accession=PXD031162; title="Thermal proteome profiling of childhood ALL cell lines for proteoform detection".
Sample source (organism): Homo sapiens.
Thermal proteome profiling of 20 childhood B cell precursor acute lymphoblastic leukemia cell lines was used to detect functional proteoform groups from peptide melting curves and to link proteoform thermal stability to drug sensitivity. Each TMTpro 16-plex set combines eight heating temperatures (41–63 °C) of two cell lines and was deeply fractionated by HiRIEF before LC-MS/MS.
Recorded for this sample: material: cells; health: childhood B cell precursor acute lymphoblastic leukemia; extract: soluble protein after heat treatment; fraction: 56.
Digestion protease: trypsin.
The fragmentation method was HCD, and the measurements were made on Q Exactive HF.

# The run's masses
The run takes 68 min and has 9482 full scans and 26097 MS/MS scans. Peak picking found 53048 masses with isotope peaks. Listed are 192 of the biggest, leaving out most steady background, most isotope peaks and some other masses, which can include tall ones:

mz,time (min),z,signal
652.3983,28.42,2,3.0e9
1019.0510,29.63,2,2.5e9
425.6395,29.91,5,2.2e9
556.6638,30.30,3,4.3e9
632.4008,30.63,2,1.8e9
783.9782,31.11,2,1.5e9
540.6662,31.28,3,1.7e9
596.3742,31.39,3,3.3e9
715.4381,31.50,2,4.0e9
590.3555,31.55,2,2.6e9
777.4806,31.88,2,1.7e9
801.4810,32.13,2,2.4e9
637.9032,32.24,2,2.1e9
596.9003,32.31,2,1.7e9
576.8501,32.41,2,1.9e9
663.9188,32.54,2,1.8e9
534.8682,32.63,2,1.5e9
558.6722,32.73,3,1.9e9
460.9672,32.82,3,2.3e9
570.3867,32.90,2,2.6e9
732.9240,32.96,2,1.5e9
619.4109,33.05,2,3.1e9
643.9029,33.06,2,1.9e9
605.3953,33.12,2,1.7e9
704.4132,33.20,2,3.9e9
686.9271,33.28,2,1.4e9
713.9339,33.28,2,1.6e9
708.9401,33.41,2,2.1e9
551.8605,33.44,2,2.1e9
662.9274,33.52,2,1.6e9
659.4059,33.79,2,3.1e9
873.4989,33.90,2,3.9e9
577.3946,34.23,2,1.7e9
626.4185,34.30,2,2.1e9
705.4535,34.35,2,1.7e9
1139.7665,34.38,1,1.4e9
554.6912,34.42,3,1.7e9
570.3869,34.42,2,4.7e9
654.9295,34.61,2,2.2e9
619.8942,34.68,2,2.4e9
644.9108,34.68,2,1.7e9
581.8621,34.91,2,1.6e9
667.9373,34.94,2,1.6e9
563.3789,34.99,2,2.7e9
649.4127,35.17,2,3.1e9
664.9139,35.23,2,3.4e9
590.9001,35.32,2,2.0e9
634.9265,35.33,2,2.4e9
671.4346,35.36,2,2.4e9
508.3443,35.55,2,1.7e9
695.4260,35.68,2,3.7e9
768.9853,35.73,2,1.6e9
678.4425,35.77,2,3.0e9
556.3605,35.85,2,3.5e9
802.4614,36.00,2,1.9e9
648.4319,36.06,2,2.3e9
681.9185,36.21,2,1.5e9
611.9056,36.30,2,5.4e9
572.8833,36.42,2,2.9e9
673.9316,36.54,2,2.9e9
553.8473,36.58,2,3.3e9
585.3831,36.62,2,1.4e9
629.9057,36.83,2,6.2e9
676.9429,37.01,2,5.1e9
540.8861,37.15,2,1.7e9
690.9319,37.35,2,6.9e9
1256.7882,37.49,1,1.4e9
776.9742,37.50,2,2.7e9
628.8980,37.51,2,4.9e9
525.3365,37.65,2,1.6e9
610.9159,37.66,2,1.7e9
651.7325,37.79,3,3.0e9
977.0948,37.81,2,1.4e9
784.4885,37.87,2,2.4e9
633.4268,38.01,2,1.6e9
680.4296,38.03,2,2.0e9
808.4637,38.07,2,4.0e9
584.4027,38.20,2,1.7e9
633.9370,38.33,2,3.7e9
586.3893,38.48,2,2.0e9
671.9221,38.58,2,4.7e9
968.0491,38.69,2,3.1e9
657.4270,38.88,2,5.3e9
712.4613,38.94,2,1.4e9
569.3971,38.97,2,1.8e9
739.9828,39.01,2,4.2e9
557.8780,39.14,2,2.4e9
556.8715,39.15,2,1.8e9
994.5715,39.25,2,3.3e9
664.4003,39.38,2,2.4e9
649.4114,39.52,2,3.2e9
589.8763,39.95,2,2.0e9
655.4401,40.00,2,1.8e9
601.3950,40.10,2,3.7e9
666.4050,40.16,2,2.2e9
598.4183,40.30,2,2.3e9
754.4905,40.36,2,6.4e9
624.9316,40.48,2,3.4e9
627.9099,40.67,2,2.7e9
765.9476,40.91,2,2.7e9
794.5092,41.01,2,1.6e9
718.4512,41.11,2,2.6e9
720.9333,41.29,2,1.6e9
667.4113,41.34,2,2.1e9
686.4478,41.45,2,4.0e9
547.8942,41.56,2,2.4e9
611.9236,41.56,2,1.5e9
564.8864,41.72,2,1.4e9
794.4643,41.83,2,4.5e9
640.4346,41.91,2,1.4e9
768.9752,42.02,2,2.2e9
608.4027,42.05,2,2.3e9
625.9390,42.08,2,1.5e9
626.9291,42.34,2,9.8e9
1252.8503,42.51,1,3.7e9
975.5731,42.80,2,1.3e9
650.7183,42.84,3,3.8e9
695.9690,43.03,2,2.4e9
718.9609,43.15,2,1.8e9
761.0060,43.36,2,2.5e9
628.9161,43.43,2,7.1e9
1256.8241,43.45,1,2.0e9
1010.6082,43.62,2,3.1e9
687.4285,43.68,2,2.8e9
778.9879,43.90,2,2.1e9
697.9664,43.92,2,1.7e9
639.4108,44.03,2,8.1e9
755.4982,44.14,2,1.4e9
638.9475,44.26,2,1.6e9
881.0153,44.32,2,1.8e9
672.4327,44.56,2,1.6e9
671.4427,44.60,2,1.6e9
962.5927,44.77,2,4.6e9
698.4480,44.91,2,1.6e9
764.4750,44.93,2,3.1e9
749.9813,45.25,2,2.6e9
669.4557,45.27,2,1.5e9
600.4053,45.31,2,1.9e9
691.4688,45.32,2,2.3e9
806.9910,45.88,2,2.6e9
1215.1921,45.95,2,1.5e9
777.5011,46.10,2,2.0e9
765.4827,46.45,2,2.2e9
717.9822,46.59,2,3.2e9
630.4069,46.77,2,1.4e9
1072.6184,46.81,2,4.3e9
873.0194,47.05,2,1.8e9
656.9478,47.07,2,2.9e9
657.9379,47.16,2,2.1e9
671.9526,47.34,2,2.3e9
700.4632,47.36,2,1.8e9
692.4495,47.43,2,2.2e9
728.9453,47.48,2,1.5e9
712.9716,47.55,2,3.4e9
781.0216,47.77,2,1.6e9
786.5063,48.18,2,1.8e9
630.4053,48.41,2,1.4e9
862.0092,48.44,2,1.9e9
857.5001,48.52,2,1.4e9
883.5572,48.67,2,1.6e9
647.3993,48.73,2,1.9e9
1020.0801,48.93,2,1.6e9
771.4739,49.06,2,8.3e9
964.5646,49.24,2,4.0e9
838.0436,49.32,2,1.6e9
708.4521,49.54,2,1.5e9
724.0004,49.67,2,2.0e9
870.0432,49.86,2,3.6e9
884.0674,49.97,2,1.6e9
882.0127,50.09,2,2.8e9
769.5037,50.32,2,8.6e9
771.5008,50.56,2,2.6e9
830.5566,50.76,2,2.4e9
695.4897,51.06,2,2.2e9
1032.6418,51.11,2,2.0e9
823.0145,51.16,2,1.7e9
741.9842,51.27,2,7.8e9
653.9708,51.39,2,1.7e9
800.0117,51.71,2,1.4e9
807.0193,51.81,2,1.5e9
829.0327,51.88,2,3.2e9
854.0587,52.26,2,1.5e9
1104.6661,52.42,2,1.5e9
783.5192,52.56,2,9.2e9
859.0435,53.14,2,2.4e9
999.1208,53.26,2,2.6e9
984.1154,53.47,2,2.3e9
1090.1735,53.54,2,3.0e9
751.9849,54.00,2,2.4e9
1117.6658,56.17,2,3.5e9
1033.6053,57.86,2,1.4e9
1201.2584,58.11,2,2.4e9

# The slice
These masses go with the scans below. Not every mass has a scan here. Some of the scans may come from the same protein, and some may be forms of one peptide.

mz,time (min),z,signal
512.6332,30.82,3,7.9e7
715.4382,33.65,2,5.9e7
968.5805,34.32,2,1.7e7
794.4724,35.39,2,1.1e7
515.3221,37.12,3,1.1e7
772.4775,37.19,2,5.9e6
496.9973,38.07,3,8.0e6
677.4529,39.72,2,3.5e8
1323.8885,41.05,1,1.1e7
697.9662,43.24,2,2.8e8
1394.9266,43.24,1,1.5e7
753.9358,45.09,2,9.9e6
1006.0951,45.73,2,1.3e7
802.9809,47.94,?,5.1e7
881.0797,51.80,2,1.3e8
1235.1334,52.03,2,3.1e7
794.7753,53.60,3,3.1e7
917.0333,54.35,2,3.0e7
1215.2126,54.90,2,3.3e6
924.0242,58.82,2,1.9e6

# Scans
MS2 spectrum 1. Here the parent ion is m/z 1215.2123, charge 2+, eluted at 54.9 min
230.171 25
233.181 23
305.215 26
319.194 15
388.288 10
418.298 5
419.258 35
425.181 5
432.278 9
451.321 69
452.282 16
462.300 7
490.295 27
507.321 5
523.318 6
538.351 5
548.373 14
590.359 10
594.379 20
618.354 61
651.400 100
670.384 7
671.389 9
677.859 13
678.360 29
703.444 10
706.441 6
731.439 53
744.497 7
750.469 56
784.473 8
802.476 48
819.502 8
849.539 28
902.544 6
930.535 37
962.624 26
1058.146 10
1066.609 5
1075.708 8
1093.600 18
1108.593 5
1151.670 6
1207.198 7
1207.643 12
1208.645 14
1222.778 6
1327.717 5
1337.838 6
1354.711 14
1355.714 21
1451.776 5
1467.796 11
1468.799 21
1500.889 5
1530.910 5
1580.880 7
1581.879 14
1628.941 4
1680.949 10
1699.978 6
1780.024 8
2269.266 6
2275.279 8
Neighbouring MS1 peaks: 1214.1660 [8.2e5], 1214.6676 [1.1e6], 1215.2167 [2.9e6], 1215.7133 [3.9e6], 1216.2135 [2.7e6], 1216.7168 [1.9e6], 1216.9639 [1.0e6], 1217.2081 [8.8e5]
Peaks accounted for: 451.321: y1 +K(+304.21), 594.379: y2 +E(+14.02), 651.400: y3 +G, 750.469: y4 +V, 849.539: y5 +V, 962.624: y6 +L, 1075.708: y7 +I, 1222.778: y8 +F, 419.258: b1 +(+304.21)-N, 490.295: b2 +A, 618.354: b3 +Q, 731.439: b4 +L, 802.476: b5 +A, 930.535: b6 +Q, 1093.600: b7 +Y, 1207.643: b8 +N, 1354.711: b9 +F, 1467.796: b10 +I, 1580.880: b11 +L, 784.473: b5-H2O, 462.300: a2, 590.359: a3, 703.444: a4, 902.544: a6, 425.181: internal-YNF, 305.215: whole tag, 1208.645: b8 isotope, 1355.714: b9 isotope
Plausible peptides:
- (+304.21)-NAQLAQYNFILVVGE(+14.02)K(+304.21), strong, 90%

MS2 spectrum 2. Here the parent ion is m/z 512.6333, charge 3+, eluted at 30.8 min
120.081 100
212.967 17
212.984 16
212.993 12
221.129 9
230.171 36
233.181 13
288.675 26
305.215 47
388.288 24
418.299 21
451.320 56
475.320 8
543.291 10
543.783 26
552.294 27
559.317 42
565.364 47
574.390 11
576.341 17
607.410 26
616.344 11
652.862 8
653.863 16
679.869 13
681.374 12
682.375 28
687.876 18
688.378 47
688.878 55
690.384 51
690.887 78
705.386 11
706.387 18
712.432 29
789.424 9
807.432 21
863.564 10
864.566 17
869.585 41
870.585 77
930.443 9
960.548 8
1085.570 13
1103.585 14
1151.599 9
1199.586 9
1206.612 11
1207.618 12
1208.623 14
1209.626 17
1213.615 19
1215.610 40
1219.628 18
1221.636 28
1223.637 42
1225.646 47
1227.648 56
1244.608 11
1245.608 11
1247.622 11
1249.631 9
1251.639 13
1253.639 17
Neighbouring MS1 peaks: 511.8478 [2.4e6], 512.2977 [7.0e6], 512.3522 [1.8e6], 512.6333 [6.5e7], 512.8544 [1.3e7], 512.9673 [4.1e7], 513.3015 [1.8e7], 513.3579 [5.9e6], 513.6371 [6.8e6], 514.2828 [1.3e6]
Peaks accounted for: 451.320: y1 +K(+304.21), 565.364: y2 +N, 712.432: y3 +F, 960.548: y5 +FT, 576.341: b2 +(+304.21)-RD, 288.675: b2++, 1085.570: b6, 543.291: b6++, 559.317: b2-NH3, 706.387: b3-NH3, 807.432: b4-NH3, 120.081: Imm-F, 305.215: whole tag
Plausible peptides:
- (+304.21)-RDFTFNK(+304.21), strong, 95%

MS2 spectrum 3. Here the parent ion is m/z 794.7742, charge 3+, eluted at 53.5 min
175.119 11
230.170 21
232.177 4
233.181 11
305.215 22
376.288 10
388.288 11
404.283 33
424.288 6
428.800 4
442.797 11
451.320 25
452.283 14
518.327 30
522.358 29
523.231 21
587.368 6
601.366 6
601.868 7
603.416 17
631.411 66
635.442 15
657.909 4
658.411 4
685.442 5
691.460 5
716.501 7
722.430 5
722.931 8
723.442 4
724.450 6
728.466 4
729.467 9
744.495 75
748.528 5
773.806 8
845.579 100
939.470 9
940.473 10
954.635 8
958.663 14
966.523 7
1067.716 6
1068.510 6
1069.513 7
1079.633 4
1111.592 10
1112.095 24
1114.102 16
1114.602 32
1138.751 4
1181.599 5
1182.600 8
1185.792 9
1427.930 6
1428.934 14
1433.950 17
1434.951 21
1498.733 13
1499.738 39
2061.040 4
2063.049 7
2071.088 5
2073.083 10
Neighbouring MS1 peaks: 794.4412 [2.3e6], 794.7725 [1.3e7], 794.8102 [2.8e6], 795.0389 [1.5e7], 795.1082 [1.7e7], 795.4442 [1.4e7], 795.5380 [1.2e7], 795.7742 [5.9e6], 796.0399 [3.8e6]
Peaks accounted for: 175.119: y1 +R, 939.470: y7, 1068.510: y8 +E, 1181.599: y9 +L, 1498.733: y12 +PGY, 452.283: b1 +(+304.21)-F, 442.797: b2++ +K(+304.21), 601.366: b5++ +PGY, 657.909: b6++ +L, 722.430: b7++ +E, 523.231: y3-NH3, 424.288: a1, 305.215: whole tag, 601.868: b5++ isotope, 658.411: b6++ isotope, 722.931: b7++ isotope, 940.473: y7 isotope, 1069.513: y8 isotope, 1182.600: y9 isotope
Plausible peptides:
- (+304.21)-FK(+304.21)PGYLEATLNW(+31.99)FR, weak, 40%
- anything else, weak, 60%

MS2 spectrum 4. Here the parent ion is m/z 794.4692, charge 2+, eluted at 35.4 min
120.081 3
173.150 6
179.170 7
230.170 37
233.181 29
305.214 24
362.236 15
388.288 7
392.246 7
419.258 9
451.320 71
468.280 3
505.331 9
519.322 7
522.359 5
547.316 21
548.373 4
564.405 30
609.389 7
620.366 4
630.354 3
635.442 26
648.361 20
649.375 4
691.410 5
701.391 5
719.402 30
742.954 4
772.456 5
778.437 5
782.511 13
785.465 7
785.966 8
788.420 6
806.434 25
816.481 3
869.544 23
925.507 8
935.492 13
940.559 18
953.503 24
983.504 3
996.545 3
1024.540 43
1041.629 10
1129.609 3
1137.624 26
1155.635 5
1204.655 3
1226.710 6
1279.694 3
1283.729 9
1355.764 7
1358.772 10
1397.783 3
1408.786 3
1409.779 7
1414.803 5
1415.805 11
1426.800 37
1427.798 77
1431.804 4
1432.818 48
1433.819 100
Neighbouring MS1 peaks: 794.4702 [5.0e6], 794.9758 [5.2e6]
Peaks accounted for: 451.320: y1 +K(+304.21), 564.405: y2 +L, 635.442: y3 +A, 782.511: y4 +F, 869.544: y5 +S, 1041.629: y7 +TA, 1226.710: y9 +GQ, 362.236: b1 +(+304.21)-G, 419.258: b2 +G, 547.316: b3 +Q, 648.361: b4 +T, 719.402: b5 +A, 806.434: b6 +S, 953.503: b7 +F, 1024.540: b8 +A, 1137.624: b9 +L, 630.354: b4-H2O, 701.391: b5-H2O, 788.420: b6-H2O, 935.492: b7-H2O, 519.322: a3, 620.366: a4, 691.410: a5, 778.437: a6, 925.507: a7, 996.545: a8, 785.465: precursor-H2O++, 785.966: precursor-NH3++, 120.081: Imm-F, 305.214: whole tag
Plausible peptides:
- (+304.21)-GGQTASFALK(+304.21), very strong, 99%

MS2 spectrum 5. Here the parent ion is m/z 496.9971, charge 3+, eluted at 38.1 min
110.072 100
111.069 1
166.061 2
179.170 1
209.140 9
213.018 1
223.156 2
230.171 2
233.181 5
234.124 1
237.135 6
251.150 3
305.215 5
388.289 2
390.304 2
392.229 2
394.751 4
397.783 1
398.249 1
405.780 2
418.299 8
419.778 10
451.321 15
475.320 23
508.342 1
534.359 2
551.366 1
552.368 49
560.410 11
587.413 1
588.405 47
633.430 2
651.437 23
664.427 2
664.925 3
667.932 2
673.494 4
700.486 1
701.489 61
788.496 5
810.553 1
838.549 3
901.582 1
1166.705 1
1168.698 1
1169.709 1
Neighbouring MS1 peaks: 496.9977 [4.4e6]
Peaks accounted for: 451.321: y1 +K(+304.21), 651.437: y3 +SI, 788.496: y4 +H, 394.751: y4++, 901.582: y5 +L, 418.299: b1 +(+304.21)-L, 588.405: b3 +LG, 701.489: b4 +L, 838.549: b5 +H, 419.778: b5++, 633.430: y3-H2O, 390.304: a1, 560.410: a3, 673.494: a4, 810.553: a5, 223.156: internal-LH-CO, 251.150: internal-LH, 110.072: Imm-H, 305.215: whole tag
Plausible peptides:
- (+304.21)-LLGLHSIK(+304.21), very weak, 30%
- anything else, moderate, 70%

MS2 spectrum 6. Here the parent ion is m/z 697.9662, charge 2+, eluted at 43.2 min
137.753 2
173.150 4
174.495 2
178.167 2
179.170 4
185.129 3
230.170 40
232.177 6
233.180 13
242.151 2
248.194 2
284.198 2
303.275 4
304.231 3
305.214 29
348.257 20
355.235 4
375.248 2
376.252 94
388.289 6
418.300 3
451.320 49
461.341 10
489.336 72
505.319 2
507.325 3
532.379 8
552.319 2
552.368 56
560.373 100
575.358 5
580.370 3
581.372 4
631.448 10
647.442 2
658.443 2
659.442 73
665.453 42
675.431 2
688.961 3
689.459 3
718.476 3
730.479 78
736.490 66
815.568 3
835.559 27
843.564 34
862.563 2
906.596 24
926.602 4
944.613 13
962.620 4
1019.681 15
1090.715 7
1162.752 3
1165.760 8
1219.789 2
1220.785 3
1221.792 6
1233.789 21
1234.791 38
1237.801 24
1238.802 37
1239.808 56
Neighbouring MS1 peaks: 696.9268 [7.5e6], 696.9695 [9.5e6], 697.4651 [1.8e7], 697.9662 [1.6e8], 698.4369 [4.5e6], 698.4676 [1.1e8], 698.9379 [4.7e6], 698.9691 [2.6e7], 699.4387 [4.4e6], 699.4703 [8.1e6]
Peaks accounted for: 451.320: y1 +K(+304.21), 552.368: y2 +T, 665.453: y3 +L, 736.490: y4 +A, 835.559: y5 +V, 906.596: y6 +A, 1019.681: y7 +L, 376.252: b1 +(+304.21)-A, 489.336: b2 +L, 560.373: b3 +A, 659.442: b4 +V, 730.479: b5 +A, 843.564: b6 +L, 944.613: b7 +T, 647.442: y3-H2O, 718.476: y4-H2O, 926.602: b7-H2O, 348.257: a1, 461.341: a2, 532.379: a3, 631.448: a4, 815.568: a6, 688.961: precursor-H2O++, 689.459: precursor-NH3++, 185.129: internal-LA, 242.151: internal-AVA, 284.198: internal-LAV, 355.235: internal-LAVA, 305.214: whole tag
Plausible peptides:
- (+304.21)-ALAVALTK(+304.21), very strong, 99%

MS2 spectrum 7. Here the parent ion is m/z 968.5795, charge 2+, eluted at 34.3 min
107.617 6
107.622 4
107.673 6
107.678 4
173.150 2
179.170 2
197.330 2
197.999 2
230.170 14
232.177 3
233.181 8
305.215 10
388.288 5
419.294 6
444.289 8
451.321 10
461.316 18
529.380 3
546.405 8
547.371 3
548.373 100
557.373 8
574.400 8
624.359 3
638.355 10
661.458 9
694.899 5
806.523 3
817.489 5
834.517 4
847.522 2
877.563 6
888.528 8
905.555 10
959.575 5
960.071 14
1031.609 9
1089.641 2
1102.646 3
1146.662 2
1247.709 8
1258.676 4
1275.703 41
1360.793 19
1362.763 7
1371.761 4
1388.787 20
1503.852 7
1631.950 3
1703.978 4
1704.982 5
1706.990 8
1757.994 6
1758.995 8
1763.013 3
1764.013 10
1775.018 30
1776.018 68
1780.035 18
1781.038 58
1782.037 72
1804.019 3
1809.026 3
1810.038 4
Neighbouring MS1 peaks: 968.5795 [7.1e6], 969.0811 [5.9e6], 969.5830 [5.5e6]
Peaks accounted for: 451.321: y1 +K(+304.21), 548.373: y2 +P, 661.458: y3 +I, 847.522: y5 +GE, 1031.609: y7 +PS, 1102.646: y8 +A, 1362.763: y10 +PY, 461.316: b1 +(+304.21)-R, 574.400: b2 +I, 834.517: b4 +PY, 905.555: b5 +A, 1089.641: b7 +PS, 1146.662: b8 +G, 1275.703: b9 +E, 638.355: b9++, 1388.787: b10 +I, 694.899: b10++, 1247.709: y9-H2O, 557.373: b2-NH3, 817.489: b4-NH3, 888.528: b5-NH3, 1258.676: b9-NH3, 1371.761: b10-NH3, 546.405: a2, 806.523: a4, 877.563: a5, 1360.793: a10, 959.575: precursor-H2O++, 960.071: precursor-NH3++, 305.215: whole tag
Plausible peptides:
- (+304.21)-RIPYAPSGEIPK(+304.21), very strong, 99%

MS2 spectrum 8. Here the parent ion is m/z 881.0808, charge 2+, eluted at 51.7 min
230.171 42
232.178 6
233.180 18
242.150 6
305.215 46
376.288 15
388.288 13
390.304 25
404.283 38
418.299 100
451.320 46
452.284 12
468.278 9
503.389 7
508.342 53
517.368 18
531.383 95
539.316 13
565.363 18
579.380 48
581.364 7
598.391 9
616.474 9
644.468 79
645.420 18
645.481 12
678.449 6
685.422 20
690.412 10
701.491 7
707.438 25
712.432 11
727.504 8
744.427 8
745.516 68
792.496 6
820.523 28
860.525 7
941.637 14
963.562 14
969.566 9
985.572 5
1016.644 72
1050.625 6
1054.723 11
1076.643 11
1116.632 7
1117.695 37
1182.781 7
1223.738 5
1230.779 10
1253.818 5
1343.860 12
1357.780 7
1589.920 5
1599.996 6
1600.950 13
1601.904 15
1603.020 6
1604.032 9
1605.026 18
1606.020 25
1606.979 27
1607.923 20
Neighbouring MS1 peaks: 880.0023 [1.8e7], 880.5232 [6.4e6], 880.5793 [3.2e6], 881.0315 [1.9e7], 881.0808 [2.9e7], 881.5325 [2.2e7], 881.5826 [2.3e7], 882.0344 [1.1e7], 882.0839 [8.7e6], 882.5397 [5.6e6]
Peaks accounted for: 451.320: y1 +K(+304.21), 508.342: y2 +G, 579.380: y3 +A, 707.438: y4 +Q, 820.523: y5 +L, 1016.644: y7 +PV, 1117.695: y8 +T, 1230.779: y9 +I, 1343.860: y10 +L, 418.299: b1 +(+304.21)-L, 531.383: b2 +L, 644.468: b3 +I, 745.516: b4 +T, 941.637: b6 +PV, 1054.723: b7 +L, 1182.781: b8 +Q, 1253.818: b9 +A, 690.412: y4-NH3, 727.504: b4-H2O, 390.304: a1, 503.389: a2, 616.474: a3, 242.150: internal-LQ, 305.215: whole tag
Plausible peptides:
- (+304.21)-LLITPVLQAGK(+304.21), very strong, 99%

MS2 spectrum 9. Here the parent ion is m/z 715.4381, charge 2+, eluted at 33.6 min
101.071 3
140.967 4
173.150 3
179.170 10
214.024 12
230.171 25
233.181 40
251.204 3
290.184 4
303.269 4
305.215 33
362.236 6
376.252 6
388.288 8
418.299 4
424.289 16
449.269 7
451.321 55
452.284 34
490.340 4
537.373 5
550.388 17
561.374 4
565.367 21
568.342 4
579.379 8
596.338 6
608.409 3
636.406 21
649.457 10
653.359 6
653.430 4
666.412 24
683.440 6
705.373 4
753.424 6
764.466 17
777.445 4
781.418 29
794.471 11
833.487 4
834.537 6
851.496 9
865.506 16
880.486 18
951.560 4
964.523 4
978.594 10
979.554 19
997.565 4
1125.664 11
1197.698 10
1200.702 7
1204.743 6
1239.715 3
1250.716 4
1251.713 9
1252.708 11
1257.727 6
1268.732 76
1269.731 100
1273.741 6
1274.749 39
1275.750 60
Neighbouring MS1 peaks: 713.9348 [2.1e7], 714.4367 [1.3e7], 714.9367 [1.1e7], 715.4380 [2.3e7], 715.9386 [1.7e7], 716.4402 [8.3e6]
Peaks accounted for: 451.321: y1 +K(+304.21), 550.388: y2 +V, 649.457: y3 +V, 834.537: y5 +GQ, 362.236: b1 +(+304.21)-G, 449.269: b2 +S, 596.338: b3 +F, 653.359: b4 +G, 781.418: b5 +Q, 880.486: b6 +V, 979.554: b7 +V, 568.342: a3, 753.424: a5, 951.560: a7, 101.071: Imm-Q, 305.215: whole tag
Plausible peptides:
- (+304.21)-GSFGQVVK(+304.21), strong, 95%
Another precursor seems to contribute: (+304.21)-FLAQSQK(+304.21) (2+, m/z 715.44): 565.367: b2, 579.379: y2, 636.406: b3, 666.412: y3, 764.466: b4, 794.471: y4, 851.496: b5, 865.506: y5, 978.594: y6

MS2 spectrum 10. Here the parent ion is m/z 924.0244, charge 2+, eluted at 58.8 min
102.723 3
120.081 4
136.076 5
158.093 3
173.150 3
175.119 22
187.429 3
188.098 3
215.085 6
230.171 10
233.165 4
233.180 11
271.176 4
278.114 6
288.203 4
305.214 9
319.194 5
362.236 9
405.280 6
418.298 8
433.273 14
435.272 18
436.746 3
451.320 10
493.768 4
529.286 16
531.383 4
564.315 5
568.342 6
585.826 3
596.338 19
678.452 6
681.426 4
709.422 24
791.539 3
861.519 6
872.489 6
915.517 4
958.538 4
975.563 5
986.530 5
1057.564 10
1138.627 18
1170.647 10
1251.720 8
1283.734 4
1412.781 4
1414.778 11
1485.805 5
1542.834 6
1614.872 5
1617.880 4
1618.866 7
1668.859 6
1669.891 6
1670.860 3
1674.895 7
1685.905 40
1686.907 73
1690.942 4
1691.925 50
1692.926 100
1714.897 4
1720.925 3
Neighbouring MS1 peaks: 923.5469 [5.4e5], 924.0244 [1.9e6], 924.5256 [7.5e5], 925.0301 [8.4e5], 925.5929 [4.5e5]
Peaks accounted for: 175.119: y1 +R, 288.203: y2 +I, 435.272: y3 +F, 564.315: y4 +E, 861.519: y7 +ALI, 975.563: y8 +N, 1138.627: y9 +Y, 1251.720: y10 +I, 1414.778: y11 +Y, 1485.805: y12 +A, 362.236: b1 +(+304.21)-G, 433.273: b2 +A, 596.338: b3 +Y, 709.422: b4 +I, 872.489: b5 +Y, 986.530: b6 +N, 1057.564: b7 +A, 1170.647: b8 +L, 1283.734: b9 +I, 1412.781: b10 +E, 158.093: y1-NH3, 271.176: y2-NH3, 958.538: y8-NH3, 405.280: a2, 568.342: a3, 681.426: a4, 915.517: precursor-NH3++, 120.081: Imm-F, 136.076: Imm-Y, 305.214: whole tag
Plausible peptides:
- (+304.21)-GAYIYNALIEFIR, very strong, 99%

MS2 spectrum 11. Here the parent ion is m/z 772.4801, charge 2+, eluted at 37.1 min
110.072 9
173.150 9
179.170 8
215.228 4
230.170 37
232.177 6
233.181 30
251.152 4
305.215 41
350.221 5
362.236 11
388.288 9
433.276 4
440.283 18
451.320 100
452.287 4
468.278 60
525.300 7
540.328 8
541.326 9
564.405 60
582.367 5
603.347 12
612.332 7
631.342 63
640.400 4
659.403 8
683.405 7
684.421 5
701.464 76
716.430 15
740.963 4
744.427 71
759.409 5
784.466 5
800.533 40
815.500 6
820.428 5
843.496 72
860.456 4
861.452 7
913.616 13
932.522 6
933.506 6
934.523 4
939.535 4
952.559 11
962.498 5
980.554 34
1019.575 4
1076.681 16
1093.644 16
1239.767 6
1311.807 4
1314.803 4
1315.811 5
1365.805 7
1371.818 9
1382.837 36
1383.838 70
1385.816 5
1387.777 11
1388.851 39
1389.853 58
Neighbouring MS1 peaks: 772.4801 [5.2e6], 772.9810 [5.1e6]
Peaks accounted for: 451.320: y1 +K(+304.21), 564.405: y2 +L, 701.464: y3 +H, 800.533: y4 +V, 913.616: y5 +I, 1076.681: y6 +Y, 468.278: b1 +(+304.21)-Y, 631.342: b2 +Y, 744.427: b3 +I, 843.496: b4 +V, 980.554: b5 +H, 1093.644: b6 +L, 440.283: a1, 603.347: a2, 716.430: a3, 815.500: a4, 952.559: a5, 251.152: internal-HL, 350.221: internal-IVH, 110.072: Imm-H, 305.215: whole tag
Plausible peptides:
- (+304.21)-YYIVHLK(+304.21), very strong, 99%

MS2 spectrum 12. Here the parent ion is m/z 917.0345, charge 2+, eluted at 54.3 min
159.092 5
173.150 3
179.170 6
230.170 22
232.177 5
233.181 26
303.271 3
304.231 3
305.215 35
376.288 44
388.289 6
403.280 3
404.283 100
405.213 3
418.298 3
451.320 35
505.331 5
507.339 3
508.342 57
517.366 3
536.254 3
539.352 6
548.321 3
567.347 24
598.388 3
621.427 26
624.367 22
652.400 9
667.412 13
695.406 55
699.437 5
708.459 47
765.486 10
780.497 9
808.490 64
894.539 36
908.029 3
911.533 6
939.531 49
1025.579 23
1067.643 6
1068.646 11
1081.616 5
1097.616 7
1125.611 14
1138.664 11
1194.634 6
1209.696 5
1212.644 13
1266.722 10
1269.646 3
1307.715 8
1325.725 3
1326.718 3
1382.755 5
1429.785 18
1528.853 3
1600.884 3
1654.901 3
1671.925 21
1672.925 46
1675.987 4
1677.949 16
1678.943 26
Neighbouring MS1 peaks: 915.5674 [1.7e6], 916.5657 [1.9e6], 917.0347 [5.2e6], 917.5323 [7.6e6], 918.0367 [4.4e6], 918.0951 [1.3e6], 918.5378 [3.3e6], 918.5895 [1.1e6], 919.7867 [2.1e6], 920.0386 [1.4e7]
Peaks accounted for: 451.320: y1 +K(+304.21), 508.342: y2 +G, 621.427: y3 +L, 708.459: y4 +S, 894.539: y5 +W, 1025.579: y6 +M, 1138.664: y7 +L, 1209.696: y8 +A, 1266.722: y9 +G, 1429.785: y10 +Y, 404.283: b1 +(+304.21)-V, 567.347: b2 +Y, 624.367: b3 +G, 695.406: b4 +A, 808.490: b5 +L, 939.531: b6 +M, 1125.611: b7 +W, 1212.644: b8 +S, 1325.725: b9 +L, 1382.755: b10 +G, 1194.634: b8-H2O, 1307.715: b9-H2O, 376.288: a1, 539.352: a2, 667.412: a4, 780.497: a5, 911.533: a6, 1097.616: a7, 908.029: precursor-H2O++, 405.213: internal-YGAL, 159.092: Imm-W, 305.215: whole tag, 1326.718: b9 isotope
Plausible peptides:
- (+304.21)-VYGALMWSLGK(+304.21), very strong, 99%
Another precursor seems to contribute: (+304.21)-VTFLPTGITFK(+304.21) (2+, m/z 916.56): 505.331: b2, 598.388: y2, 652.400: b3, 699.437: y3, 765.486: b4, 1067.643: y7

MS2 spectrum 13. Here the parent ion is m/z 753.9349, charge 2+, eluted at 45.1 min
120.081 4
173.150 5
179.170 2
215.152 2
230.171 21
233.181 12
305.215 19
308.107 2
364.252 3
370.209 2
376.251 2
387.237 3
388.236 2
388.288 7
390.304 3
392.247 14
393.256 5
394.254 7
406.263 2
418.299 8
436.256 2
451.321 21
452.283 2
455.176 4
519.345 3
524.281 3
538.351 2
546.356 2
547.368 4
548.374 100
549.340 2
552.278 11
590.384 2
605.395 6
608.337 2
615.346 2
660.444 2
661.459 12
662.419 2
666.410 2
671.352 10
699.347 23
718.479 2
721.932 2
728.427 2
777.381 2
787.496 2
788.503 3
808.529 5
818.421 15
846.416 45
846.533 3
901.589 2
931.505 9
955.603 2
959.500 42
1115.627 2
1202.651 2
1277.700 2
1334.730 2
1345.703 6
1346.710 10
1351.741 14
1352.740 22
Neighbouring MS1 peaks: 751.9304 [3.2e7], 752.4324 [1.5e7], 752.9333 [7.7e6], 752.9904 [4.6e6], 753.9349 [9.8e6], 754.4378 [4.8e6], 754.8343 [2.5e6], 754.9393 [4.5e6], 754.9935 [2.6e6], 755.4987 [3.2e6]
Peaks accounted for: 451.321: y1 +K(+304.21), 548.374: y2 +P, 661.459: y3 +L, 808.529: y4 +F, 955.603: y5 +F, 1115.627: y6 +C(+57.02), 392.247: b1 +(+304.21)-S, 552.278: b2 +C(+57.02), 699.347: b3 +F, 846.416: b4 +F, 959.500: b5 +L, 364.252: a1, 524.281: a2, 671.352: a3, 818.421: a4, 931.505: a5, 308.107: internal-C(+57.02)F, 455.176: internal-C(+57.02)FF, 120.081: Imm-F, 305.215: whole tag
Plausible peptides:
- (+304.21)-SC(+57.02)FFLPK(+304.21), very strong, 99%

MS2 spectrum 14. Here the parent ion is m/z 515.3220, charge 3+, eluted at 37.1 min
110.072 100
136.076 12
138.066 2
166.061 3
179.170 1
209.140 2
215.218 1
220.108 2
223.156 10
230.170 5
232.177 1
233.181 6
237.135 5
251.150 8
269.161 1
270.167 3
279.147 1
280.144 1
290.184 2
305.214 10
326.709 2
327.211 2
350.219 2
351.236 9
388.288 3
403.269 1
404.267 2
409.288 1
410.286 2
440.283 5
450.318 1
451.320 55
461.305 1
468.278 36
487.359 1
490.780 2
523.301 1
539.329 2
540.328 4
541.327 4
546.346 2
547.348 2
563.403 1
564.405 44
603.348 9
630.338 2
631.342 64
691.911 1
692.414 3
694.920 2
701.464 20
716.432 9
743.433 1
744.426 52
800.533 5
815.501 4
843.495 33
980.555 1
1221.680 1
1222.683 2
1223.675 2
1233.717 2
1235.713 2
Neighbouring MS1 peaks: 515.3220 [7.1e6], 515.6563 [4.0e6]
The same neutral mass as scan 11, at another charge and at about the same time. The peaks in common include scan 11's b2, b3, b4, b5, y1, y2, y3 and y4.
Peaks accounted for: 451.320: y1 +K(+304.21), 564.405: y2 +L, 701.464: y3 +H, 351.236: y3++, 800.533: y4 +V, 468.278: b1 +(+304.21)-Y, 631.342: b2 +Y, 744.426: b3 +I, 843.495: b4 +V, 980.555: b5 +H, 490.780: b5++, 440.283: a1, 603.348: a2, 716.432: a3, 815.501: a4, 209.140: internal-VH-CO, 223.156: internal-HL-CO, 237.135: internal-VH, 251.150: internal-HL, 350.219: internal-IVH, 110.072: Imm-H, 136.076: Imm-Y, 305.214: whole tag
Plausible peptides:
- (+304.21)-YYIVHLK(+304.21), very strong, 99%

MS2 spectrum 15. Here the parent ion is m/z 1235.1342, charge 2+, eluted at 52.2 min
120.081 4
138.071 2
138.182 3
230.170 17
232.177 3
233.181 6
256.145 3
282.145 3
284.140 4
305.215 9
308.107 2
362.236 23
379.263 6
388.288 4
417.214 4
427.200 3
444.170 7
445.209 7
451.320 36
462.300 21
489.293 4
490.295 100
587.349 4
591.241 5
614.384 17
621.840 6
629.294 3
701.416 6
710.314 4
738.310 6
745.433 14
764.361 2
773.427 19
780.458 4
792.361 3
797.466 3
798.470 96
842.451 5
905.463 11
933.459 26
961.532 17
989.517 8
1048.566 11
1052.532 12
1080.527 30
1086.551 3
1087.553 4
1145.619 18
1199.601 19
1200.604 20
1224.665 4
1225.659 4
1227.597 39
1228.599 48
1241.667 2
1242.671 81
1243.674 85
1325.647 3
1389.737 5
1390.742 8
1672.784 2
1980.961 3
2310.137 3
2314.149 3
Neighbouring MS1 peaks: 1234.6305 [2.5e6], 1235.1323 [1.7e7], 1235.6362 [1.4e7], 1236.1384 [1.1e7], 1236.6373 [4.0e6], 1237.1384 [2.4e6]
Peaks accounted for: 451.320: y1 +K(+304.21), 614.384: y2 +Y, 701.416: y3 +S, 798.470: y4 +P, 961.532: y5 +Y, 1048.566: y6 +S, 1145.619: y7 +P, 1242.671: y8 +P, 621.840: y8++, 1389.737: y9 +F, 362.236: b1 +(+304.21)-G, 490.295: b2 +Q, 587.349: b3 +P, 773.427: b4 +W, 933.459: b5 +C(+57.02), 1080.527: b6 +F, 1227.597: b7 +F, 780.458: y4-H2O, 1224.665: y8-H2O, 462.300: a2, 745.433: a4, 905.463: a5, 1052.532: a6, 1199.601: a7, 256.145: internal-PW-CO, 282.145: internal-PPS, 284.140: internal-PW, 308.107: internal-C(+57.02)F, 444.170: internal-PWC(+57.02), 445.209: internal-PPSY, 591.241: internal-PWC(+57.02)F, 629.294: internal-PPSYPS, 738.310: internal-PWC(+57.02)FF, 120.081: Imm-F, 305.215: whole tag, 1200.604: a7 isotope, 1225.659: y8-H2O isotope, 1228.599: b7 isotope, 1243.674: y8 isotope, 1390.742: y9 isotope
Plausible peptides:
- (+304.21)-GQPWC(+57.02)FFPPSYPSYK(+304.21), very strong, 99%

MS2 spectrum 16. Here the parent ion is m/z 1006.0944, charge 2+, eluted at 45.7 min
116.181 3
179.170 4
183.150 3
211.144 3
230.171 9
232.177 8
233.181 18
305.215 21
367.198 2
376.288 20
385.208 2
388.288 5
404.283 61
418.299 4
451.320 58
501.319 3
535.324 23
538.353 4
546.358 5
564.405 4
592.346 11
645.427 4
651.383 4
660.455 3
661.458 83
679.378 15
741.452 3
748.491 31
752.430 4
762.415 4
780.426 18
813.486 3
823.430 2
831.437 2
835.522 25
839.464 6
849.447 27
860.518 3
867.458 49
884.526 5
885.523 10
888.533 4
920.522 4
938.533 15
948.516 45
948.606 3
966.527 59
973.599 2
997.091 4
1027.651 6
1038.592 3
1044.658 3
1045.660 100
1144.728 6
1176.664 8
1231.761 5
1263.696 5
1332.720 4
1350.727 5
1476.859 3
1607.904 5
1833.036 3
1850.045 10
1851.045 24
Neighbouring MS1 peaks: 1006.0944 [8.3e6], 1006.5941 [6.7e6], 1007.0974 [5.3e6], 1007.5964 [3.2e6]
Peaks accounted for: 451.320: y1 +K(+304.21), 564.405: y2 +L, 661.458: y3 +P, 748.491: y4 +S, 835.522: y5 +S, 948.606: y6 +L, 1045.660: y7 +P, 1144.728: y8 +V, 1231.761: y9 +S, 1476.859: y12 +GST, 1607.904: y13 +M, 404.283: b1 +(+304.21)-V, 535.324: b2 +M, 592.346: b3 +G, 679.378: b4 +S, 780.426: b5 +T, 867.458: b6 +S, 966.527: b7 +V, 1176.664: b9 +PL, 1263.696: b10 +S, 1350.727: b11 +S, 1027.651: y7-H2O, 762.415: b5-H2O, 849.447: b6-H2O, 948.516: b7-H2O, 1332.720: b11-H2O, 376.288: a1, 651.383: a4, 752.430: a5, 839.464: a6, 938.533: a7, 997.091: precursor-H2O++, 183.150: internal-PL-CO, 211.144: internal-PL, 385.208: internal-TSVP, 305.215: whole tag
Plausible peptides:
- (+304.21)-VMGSTSVPLSSPLK(+304.21), very strong, 99%

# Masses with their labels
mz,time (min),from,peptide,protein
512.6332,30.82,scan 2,(+304.21)-RDFTFNK(+304.21),GAA
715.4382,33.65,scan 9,(+304.21)-GSFGQVVK(+304.21),DYRK1A (or a close relative)
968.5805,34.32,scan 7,(+304.21)-RIPYAPSGEIPK(+304.21),UGDH
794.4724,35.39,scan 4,(+304.21)-GGQTASFALK(+304.21),GTPBP1
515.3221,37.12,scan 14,(+304.21)-YYIVHLK(+304.21),DYRK1A (or a close relative)
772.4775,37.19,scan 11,(+304.21)-YYIVHLK(+304.21),DYRK1A (or a close relative)
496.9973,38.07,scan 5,(+304.21)-LLGLHSIK(+304.21) (only a guess),-
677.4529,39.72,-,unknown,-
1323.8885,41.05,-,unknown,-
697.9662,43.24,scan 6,(+304.21)-ALAVALTK(+304.21),GAA
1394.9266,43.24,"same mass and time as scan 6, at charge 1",(+304.21)-ALAVALTK(+304.21),GAA
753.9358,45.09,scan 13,(+304.21)-SC(+57.02)FFLPK(+304.21),TARS1
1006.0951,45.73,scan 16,(+304.21)-VMGSTSVPLSSPLK(+304.21),GM2A
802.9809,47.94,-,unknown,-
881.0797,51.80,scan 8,(+304.21)-LLITPVLQAGK(+304.21),GAA
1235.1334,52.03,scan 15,(+304.21)-GQPWC(+57.02)FFPPSYPSYK(+304.21),GAA
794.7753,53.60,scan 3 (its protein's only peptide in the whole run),(+304.21)-FK(+304.21)PGYLEATLNW(+31.99)FR (only a guess),"PPA2, if the peptide is right (rests on one peptide)"
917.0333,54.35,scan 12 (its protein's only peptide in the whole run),(+304.21)-VYGALMWSLGK(+304.21),EHD3 (or a close relative) (rests on one peptide)
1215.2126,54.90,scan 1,(+304.21)-NAQLAQYNFILVVGE(+14.02)K(+304.21),TARS1 (or a close relative)
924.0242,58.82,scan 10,(+304.21)-GAYIYNALIEFIR,TARS1

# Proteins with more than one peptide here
- Scans 1, 10 and 13: 3 peptides of Threonine--tRNA ligase 1, cytoplasmic (TARS1, P26639). These scans cover residues 342-361 and 664-679 of its 723 residues. 1 of the peptides could also come from a close relative.
- Scans 2, 6, 8 and 15: 4 peptides of Lysosomal alpha-glucosidase (GAA, P10253). These scans cover residues 123-137, 412-418, 750-760 and 842-849 of its 952 residues.
- Scans 9, 11 and 14: 2 peptides of Dual specificity tyrosine-phosphorylation-regulated kinase 1A (DYRK1A, Q13627). These scans cover residues 168-175 and 219-225 of its 763 residues. Each could also come from a close relative.